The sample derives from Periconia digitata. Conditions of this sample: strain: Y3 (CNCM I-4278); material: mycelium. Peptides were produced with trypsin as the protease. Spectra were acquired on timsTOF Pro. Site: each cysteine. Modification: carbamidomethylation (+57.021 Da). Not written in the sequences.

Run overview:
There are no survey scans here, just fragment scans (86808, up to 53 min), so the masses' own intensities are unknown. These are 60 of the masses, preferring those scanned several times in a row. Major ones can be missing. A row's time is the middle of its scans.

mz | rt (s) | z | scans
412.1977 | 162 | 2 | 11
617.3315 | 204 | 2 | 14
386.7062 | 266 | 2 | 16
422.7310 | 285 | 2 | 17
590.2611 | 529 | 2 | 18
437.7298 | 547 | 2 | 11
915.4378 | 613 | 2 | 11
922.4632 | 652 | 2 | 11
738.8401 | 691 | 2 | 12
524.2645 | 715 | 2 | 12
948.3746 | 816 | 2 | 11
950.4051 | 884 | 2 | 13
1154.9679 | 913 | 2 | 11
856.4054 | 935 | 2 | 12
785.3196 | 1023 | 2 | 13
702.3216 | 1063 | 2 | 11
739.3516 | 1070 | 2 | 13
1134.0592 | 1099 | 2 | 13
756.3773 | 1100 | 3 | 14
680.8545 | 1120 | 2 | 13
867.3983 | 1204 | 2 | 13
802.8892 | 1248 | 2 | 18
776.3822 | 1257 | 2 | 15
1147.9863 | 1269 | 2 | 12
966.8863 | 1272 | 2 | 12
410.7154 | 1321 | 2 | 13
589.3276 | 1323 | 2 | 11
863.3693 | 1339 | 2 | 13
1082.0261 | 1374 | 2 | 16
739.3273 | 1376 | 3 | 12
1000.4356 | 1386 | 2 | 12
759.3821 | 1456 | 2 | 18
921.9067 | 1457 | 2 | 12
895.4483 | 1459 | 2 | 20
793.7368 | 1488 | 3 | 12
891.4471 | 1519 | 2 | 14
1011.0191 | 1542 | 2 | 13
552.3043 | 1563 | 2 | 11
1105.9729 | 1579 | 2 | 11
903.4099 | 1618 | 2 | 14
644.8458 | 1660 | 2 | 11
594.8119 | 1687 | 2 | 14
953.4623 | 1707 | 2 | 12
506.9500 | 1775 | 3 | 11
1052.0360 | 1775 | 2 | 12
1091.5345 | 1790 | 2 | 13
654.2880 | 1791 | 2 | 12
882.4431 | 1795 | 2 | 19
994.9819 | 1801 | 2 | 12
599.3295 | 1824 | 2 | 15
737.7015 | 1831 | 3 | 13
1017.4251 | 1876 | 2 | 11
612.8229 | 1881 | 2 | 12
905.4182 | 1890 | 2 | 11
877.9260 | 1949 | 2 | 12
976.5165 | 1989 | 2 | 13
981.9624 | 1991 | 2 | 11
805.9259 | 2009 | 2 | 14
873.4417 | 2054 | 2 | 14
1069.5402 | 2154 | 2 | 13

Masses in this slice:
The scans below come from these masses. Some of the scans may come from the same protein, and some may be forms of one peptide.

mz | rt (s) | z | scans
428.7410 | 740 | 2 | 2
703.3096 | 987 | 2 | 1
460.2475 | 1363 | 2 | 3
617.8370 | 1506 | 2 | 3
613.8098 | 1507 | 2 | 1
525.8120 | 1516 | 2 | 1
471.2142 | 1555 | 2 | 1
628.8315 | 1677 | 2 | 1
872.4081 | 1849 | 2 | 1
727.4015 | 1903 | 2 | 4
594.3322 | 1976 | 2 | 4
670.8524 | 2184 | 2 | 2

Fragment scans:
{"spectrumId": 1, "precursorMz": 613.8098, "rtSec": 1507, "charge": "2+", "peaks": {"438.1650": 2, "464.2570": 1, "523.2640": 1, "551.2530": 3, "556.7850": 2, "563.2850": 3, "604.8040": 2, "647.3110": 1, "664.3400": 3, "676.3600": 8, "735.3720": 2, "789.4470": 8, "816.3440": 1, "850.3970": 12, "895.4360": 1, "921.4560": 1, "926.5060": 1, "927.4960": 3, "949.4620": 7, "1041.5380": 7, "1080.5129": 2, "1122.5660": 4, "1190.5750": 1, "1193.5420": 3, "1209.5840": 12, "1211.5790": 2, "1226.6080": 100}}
Marked peaks:
y5: 563.2850
y6 +L: 676.3600
y7 +L: 789.4470
y8 +H: 926.5060
y9 +D: 1041.5380
y10++ +A: 556.7850
b4: 438.1650
b5 +L: 551.2530
b6 +L: 664.3400
b7 +A: 735.3720
b8 +D: 850.3970
b9 +V: 949.4620
b10 +M: 1080.5129
b6-NH3: 647.3110
precursor-H2O++: 604.8040
precursor: 1226.6080
Proposed peptides:
#1 NADHLLADVMK, probability 0.99
Protein: Mitochondrial thiamine pyrophosphate carrier 1 (PDIGIT_LOCUS1100, A0A9W4U3G0)

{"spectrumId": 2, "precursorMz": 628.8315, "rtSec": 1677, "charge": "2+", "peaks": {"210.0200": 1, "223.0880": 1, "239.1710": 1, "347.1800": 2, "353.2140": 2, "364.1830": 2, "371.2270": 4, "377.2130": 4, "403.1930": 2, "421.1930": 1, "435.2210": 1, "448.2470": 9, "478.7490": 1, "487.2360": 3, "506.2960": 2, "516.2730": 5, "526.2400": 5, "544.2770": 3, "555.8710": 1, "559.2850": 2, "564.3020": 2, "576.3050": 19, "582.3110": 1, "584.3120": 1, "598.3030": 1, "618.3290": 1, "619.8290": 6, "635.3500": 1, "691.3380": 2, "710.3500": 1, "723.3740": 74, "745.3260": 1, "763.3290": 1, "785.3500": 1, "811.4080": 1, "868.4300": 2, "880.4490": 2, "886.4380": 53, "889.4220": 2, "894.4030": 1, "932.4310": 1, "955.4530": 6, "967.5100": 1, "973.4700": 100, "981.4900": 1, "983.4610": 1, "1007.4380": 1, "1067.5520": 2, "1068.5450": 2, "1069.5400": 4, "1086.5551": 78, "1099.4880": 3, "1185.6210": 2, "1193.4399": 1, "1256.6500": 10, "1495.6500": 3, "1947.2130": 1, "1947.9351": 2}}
Marked peaks:
y3 +TTR: 377.2130
y4 +A: 448.2470
y5 +Q: 576.3050
y6 +F: 723.3740
y7 +Y: 886.4380
y8 +S: 973.4700
y8++: 487.2360
y9 +L: 1086.5551
y10 +V: 1185.6210
b4: 371.2270
b8: 880.4490
b9 +T: 981.4900
y5-NH3: 559.2850
y7-H2O: 868.4300
y8-H2O: 955.4530
y9-H2O: 1068.5450
y9-NH3: 1069.5400
y10-H2O++: 584.3120
b4-H2O: 353.2140
b5-H2O: 516.2730
precursor-H2O++: 619.8290
precursor: 1256.6500
internal LSY: 364.1830
Proposed peptides:
#1 AVLSYFQATTR, probability 0.99
Protein: Mitochondrial thiamine pyrophosphate carrier 1 (PDIGIT_LOCUS1100, A0A9W4U3G0)

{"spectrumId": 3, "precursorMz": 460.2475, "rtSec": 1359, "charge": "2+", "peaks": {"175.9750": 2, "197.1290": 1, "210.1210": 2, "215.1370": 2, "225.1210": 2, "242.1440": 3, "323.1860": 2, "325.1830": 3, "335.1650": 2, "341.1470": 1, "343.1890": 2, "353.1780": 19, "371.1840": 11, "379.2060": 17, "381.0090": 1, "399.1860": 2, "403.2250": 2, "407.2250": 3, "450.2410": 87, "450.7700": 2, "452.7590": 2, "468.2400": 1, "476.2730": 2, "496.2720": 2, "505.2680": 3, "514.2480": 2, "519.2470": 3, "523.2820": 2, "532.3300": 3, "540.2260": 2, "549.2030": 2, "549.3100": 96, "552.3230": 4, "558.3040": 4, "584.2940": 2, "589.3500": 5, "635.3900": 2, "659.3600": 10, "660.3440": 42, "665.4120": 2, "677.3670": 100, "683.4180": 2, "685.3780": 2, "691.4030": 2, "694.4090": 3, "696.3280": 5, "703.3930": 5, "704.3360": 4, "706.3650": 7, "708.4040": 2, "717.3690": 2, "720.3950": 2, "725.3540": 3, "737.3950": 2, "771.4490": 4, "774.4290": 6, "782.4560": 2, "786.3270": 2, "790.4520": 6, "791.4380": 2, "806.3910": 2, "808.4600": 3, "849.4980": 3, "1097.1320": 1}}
Marked peaks:
y3 +FGR: 379.2060
y4 +A: 450.2410
y5 +V: 549.3100
y6 +Q: 677.3670
y7 +L: 790.4520
y6-NH3: 660.3440
b2-H2O: 225.1210
b3-H2O: 353.1780
b5-H2O: 523.2820
a2: 215.1370
Proposed peptides:
#1 ELQVAFGR, probability 0.99
Protein: Mitochondrial thiamine pyrophosphate carrier 1 (PDIGIT_LOCUS1100, A0A9W4U3G0)

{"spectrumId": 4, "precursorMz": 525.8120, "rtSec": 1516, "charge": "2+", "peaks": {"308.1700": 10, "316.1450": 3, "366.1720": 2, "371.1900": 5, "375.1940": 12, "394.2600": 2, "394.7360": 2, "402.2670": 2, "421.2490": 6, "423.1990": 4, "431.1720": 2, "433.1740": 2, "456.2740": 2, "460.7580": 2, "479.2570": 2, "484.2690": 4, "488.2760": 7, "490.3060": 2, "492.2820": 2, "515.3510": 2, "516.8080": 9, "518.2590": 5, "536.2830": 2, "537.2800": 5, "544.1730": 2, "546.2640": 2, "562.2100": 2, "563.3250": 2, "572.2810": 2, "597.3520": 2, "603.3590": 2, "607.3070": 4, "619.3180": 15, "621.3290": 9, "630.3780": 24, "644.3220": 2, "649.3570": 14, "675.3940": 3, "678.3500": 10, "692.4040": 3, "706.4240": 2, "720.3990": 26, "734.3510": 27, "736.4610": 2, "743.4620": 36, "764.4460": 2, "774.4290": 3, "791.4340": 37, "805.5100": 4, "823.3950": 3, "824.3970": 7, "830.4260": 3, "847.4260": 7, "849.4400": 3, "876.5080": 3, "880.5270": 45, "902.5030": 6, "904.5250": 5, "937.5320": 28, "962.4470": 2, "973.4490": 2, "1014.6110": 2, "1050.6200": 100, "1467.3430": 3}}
Marked peaks:
y4: 402.2670
y5 +L: 515.3510
y6 +D: 630.3780
y7 +L: 743.4620
y8 +H: 880.5270
y9 +G: 937.5320
b3 +LGH: 308.1700
b4 +L: 421.2490
b5 +D: 536.2830
b6 +L: 649.3570
b7 +A: 720.3990
b8 +A: 791.4340
b9 +L: 904.5250
y9-NH3++: 460.7580
b5-H2O: 518.2590
a7: 692.4040
precursor-H2O++: 516.8080
precursor: 1050.6200
internal HLD: 366.1720
internal DLAA: 371.1900
internal GHLD: 423.1990
internal HLDL: 479.2570
Proposed peptides:
#1 LGHLDLAALK, probability 0.99
Protein: Mitochondrial thiamine pyrophosphate carrier 1 (PDIGIT_LOCUS1100, A0A9W4U3G0)
Probable second peptide in the scan: SDLDMLAER, 2+, precursor 525.25. Ions: y3 375.1940, b4 431.1720, y4 488.2760, b5 562.2100, y5 619.3180, y7 847.4260

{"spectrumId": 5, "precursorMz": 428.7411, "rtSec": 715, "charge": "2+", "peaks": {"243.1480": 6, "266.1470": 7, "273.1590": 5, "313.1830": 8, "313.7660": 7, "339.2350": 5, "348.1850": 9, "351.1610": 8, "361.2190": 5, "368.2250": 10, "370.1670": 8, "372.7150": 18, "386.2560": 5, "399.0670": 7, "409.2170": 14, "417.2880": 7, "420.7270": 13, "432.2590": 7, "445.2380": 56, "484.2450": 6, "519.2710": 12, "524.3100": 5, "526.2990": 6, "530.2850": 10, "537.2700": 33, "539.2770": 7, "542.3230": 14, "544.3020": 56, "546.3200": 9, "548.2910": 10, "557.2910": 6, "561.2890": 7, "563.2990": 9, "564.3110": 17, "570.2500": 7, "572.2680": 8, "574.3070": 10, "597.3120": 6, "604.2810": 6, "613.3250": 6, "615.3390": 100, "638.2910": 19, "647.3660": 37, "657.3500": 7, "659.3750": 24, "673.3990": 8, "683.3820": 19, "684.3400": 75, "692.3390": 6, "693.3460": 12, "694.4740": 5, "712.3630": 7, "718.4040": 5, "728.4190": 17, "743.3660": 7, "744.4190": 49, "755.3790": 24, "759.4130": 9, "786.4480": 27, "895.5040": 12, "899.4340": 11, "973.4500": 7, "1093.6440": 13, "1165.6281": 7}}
Marked peaks:
y3 +NSK: 348.1850
y4 +P: 445.2380
y5 +V: 544.3020
y6 +A: 615.3390
y7 +L: 728.4190
b4: 313.1830
y5-H2O: 526.2990
b8-NH3: 693.3460
Proposed peptides:
#1 AGLAVPNSK, probability 0.99
Protein: Mitochondrial thiamine pyrophosphate carrier 1 (PDIGIT_LOCUS1100, A0A9W4U3G0)

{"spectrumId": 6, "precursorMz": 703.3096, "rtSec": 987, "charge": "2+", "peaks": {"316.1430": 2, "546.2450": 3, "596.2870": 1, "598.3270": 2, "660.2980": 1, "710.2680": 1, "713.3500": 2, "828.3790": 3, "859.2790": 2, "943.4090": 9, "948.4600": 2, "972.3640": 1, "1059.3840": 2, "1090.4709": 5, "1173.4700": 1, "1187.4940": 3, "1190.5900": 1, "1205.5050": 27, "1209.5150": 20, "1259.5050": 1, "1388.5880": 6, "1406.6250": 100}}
Marked peaks:
y5: 598.3270
y6 +D: 713.3500
y7 +D: 828.3790
y8 +D: 943.4090
y9 +F: 1090.4709
y10 +D: 1205.5050
b3 +SID: 316.1430
b9: 1059.3840
b11 +IS: 1259.5050
y10-H2O: 1187.4940
Proposed peptides:
#1 SIDFDDDNHISK, probability 0.99
Protein: Mitochondrial thiamine pyrophosphate carrier 1 (PDIGIT_LOCUS1100, A0A9W4U3G0)

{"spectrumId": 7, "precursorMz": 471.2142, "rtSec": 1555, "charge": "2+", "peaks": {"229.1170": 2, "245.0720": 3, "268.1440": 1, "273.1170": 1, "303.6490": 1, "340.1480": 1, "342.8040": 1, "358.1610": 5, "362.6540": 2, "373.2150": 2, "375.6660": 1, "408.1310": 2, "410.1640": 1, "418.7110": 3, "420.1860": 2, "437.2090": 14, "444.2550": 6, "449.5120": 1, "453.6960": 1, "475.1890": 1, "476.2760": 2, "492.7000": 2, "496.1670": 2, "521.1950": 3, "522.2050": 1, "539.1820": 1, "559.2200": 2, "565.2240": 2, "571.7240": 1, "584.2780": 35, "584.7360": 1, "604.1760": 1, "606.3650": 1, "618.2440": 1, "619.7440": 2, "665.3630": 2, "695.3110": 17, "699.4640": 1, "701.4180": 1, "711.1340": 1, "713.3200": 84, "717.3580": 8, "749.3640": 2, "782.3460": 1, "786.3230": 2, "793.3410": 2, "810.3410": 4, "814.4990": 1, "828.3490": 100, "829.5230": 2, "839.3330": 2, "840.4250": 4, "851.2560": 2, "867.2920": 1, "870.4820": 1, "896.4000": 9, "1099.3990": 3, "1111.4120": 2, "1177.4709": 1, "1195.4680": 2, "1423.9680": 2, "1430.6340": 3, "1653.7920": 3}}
Marked peaks:
y3 +FDR: 437.2090
y4 +F: 584.2780
y5 +E: 713.3200
y6 +D: 828.3490
b2 +LD: 229.1170
b3 +E: 358.1610
y2-NH3: 273.1170
y3-NH3: 420.1860
y5-H2O: 695.3110
y6-H2O: 810.3410
b3-H2O: 340.1480
Proposed peptides:
#1 LDEFFDR, probability 0.99
Protein: Mitochondrial thiamine pyrophosphate carrier 1 (PDIGIT_LOCUS1100, A0A9W4U3G0)

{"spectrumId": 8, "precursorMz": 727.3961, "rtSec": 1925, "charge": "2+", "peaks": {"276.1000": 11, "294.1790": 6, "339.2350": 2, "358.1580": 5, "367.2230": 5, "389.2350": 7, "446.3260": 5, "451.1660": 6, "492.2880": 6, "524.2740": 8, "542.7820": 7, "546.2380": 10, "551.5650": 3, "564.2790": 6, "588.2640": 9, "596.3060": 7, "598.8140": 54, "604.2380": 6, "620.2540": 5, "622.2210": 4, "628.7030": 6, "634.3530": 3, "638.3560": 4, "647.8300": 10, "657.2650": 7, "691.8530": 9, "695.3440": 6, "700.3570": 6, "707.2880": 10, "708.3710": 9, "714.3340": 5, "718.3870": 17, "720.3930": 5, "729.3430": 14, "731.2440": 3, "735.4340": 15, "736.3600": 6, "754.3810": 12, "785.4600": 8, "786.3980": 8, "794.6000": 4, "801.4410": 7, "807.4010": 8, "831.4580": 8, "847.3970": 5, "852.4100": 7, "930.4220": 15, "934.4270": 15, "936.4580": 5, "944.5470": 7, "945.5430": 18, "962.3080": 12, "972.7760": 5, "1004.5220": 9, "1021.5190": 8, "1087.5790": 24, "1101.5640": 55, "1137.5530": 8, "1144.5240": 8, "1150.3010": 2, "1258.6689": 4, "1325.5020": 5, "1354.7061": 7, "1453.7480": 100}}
Marked peaks:
y4: 524.2740
y6 +YV: 786.3980
y9 +SIT: 1087.5790
y12 +PAV: 1354.7061
b8: 831.4580
precursor-H2O++: 718.3870
Proposed peptides:
#1 VPAVSITYVVYDK, probability 0.50
Protein: Mitochondrial thiamine pyrophosphate carrier 1 (PDIGIT_LOCUS1100, A0A9W4U3G0), if the peptide is right

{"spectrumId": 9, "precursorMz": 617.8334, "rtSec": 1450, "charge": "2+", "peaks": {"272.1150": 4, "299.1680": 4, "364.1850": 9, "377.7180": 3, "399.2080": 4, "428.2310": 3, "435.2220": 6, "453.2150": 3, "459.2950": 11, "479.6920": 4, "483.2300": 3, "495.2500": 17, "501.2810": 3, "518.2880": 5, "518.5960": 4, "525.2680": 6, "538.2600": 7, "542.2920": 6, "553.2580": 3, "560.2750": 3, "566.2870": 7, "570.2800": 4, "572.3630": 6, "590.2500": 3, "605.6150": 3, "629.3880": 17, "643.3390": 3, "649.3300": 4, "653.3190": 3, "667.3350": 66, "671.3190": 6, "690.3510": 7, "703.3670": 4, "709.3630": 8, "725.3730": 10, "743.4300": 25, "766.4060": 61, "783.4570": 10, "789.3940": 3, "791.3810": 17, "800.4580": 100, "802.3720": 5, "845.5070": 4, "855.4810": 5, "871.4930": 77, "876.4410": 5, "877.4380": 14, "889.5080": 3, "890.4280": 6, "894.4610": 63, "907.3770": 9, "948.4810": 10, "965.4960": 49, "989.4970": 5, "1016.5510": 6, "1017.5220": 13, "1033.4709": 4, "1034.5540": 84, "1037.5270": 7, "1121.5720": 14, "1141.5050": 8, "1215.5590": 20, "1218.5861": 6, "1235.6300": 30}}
Marked peaks:
y4: 459.2950
y5 +L: 572.3630
y6 +G: 629.3880
y7 +N: 743.4300
y8 +G: 800.4580
y9 +A: 871.4930
y10 +Y: 1034.5540
b3 +SLY: 364.1850
b4 +A: 435.2220
b9: 890.4280
b10 +V: 989.4970
y10-NH3: 1017.5220
Proposed peptides:
#1 SLYAGNGLNVVK, probability 0.99
Protein: Mitochondrial thiamine pyrophosphate carrier 1 (PDIGIT_LOCUS1100, A0A9W4U3G0)

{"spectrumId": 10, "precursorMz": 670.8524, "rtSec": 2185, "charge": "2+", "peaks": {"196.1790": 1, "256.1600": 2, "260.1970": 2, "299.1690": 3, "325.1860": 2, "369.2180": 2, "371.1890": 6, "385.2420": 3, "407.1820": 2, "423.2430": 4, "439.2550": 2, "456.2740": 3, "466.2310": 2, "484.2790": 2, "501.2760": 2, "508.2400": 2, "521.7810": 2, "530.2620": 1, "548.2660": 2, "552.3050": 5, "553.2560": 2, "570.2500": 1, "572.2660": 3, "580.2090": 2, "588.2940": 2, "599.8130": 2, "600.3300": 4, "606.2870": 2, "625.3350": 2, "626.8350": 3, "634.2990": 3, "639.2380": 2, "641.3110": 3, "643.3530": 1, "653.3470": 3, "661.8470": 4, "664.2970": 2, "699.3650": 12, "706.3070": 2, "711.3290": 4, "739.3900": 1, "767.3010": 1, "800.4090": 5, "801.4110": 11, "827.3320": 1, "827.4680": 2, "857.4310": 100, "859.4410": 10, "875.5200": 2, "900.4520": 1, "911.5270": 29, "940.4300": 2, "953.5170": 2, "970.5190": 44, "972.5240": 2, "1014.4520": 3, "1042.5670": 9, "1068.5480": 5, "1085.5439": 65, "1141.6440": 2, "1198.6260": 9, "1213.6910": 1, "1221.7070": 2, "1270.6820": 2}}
Marked peaks:
y2 +LK: 260.1970
y4 +EY: 552.3050
y5 +F: 699.3650
y6 +T: 800.4090
y7 +G: 857.4310
y8 +L: 970.5190
y9 +D: 1085.5439
y10 +L: 1198.6260
y10++: 599.8130
b3 +AAL: 256.1600
b4 +D: 371.1890
b5 +L: 484.2790
b9-H2O: 900.4520
precursor-H2O++: 661.8470
Proposed peptides:
#1 AALDLGTFEYLK, probability 0.99
Protein: Mitochondrial thiamine pyrophosphate carrier 1 (PDIGIT_LOCUS1100, A0A9W4U3G0)

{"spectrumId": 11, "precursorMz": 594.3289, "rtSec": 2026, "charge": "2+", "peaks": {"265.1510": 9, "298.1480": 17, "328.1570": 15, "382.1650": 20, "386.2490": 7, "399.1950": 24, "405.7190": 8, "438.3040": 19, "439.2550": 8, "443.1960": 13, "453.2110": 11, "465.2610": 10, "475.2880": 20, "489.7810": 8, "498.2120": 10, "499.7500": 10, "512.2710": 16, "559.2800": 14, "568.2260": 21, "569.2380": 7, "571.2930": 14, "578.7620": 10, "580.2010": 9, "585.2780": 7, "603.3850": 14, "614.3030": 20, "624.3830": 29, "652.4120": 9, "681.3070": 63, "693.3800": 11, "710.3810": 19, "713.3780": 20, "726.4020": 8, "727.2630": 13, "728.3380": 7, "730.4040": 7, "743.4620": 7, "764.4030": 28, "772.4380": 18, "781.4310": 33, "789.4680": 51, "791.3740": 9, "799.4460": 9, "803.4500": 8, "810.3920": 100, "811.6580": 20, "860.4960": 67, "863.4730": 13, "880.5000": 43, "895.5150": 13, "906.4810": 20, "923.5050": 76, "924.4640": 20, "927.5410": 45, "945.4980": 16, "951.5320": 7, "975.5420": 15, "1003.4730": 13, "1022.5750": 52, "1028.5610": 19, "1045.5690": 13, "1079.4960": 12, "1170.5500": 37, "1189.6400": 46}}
Marked peaks:
y2 +VF: 265.1510
y4 +PL: 475.2880
y5 +K: 603.3850
y6 +W: 789.4680
y7 +A: 860.4960
y9 +AN: 1045.5690
b4: 328.1570
b5 +A: 399.1950
b6 +W: 585.2780
b7 +K: 713.3780
b8++ +P: 405.7190
b9 +L: 923.5050
b10 +V: 1022.5750
y6-NH3: 772.4380
y9-NH3: 1028.5610
b5-NH3: 382.1650
b9-NH3: 906.4810
a9: 895.5150
internal KPLV: 438.3040
Proposed peptides:
#1 AAANAWKPLVF, probability 0.99
Protein: Mitochondrial thiamine pyrophosphate carrier 1 (PDIGIT_LOCUS1100, A0A9W4U3G0)

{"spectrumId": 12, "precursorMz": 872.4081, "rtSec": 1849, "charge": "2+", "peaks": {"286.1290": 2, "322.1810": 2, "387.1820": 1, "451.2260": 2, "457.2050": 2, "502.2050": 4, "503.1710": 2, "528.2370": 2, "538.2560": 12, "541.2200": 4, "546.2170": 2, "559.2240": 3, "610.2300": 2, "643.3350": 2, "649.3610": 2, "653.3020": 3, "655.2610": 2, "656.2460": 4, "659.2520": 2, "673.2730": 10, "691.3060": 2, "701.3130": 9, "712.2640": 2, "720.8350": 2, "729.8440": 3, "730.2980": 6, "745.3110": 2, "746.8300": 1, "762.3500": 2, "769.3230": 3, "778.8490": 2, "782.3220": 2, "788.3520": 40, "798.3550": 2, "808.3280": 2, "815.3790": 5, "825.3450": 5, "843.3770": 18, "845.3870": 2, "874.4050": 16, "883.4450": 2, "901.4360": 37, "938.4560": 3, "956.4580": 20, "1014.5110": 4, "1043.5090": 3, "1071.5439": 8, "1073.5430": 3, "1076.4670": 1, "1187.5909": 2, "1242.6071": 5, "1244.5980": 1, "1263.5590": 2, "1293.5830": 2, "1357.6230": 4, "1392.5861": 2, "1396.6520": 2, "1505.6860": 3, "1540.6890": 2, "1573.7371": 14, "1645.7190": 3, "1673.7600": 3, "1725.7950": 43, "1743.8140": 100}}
Marked peaks:
y2 +FR: 322.1810
y3 +E: 451.2260
y4 +S: 538.2560
y5 +Y: 701.3130
y6 +S: 788.3520
y7 +I: 901.4360
y8 +I: 1014.5110
y9 +G: 1071.5439
y11 +GN: 1242.6071
y12 +D: 1357.6230
y13++ +T: 729.8440
y14 +D: 1573.7371
b4: 387.1820
b5 +D: 502.2050
b6 +G: 559.2240
b7 +N: 673.2730
b8 +G: 730.2980
b9 +I: 843.3770
b10 +I: 956.4580
b11 +S: 1043.5090
b13 +YS: 1293.5830
y7-H2O: 883.4450
y13-H2O++: 720.8350
y14-NH3++: 778.8490
b6-H2O: 541.2200
b7-H2O: 655.2610
b7-NH3: 656.2460
b10-H2O: 938.4560
a9: 815.3790
precursor: 1743.8140
Proposed peptides:
#1 AVDTDGNGIISYSEFR, probability 0.99
Protein: Mitochondrial thiamine pyrophosphate carrier 1 (PDIGIT_LOCUS1100, A0A9W4U3G0)

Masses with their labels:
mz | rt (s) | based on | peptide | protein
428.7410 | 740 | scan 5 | AGLAVPNSK | Mitochondrial thiamine pyrophosphate carrier 1 (A0A9W4U3G0)
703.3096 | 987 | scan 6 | SIDFDDDNHISK | Mitochondrial thiamine pyrophosphate carrier 1 (A0A9W4U3G0)
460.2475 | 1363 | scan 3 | ELQVAFGR | Mitochondrial thiamine pyrophosphate carrier 1 (A0A9W4U3G0)
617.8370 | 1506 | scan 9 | SLYAGNGLNVVK | Mitochondrial thiamine pyrophosphate carrier 1 (A0A9W4U3G0)
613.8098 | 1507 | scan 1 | NADHLLADVMK | Mitochondrial thiamine pyrophosphate carrier 1 (A0A9W4U3G0)
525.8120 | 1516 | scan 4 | LGHLDLAALK | Mitochondrial thiamine pyrophosphate carrier 1 (A0A9W4U3G0)
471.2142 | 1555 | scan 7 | LDEFFDR | Mitochondrial thiamine pyrophosphate carrier 1 (A0A9W4U3G0)
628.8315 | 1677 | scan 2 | AVLSYFQATTR | Mitochondrial thiamine pyrophosphate carrier 1 (A0A9W4U3G0)
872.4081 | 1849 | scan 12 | AVDTDGNGIISYSEFR | Mitochondrial thiamine pyrophosphate carrier 1 (A0A9W4U3G0)
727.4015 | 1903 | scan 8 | VPAVSITYVVYDK (uncertain) | Mitochondrial thiamine pyrophosphate carrier 1 (A0A9W4U3G0), if the peptide is right
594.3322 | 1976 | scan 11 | AAANAWKPLVF | Mitochondrial thiamine pyrophosphate carrier 1 (A0A9W4U3G0)
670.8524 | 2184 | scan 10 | AALDLGTFEYLK | Mitochondrial thiamine pyrophosphate carrier 1 (A0A9W4U3G0)

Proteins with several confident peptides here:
- Scans 1, 2, 3, 4, 5, 6, 7, 9, 10, 11 and 12: 11 peptides of Mitochondrial thiamine pyrophosphate carrier 1 (PDIGIT_LOCUS1100, A0A9W4U3G0). These scans cover residues 24-33, 45-71, 87-98, 100-123, 153-163, 229-239, 252-263 and 370-381 of its 494 residues. Scan 8 may belong here too.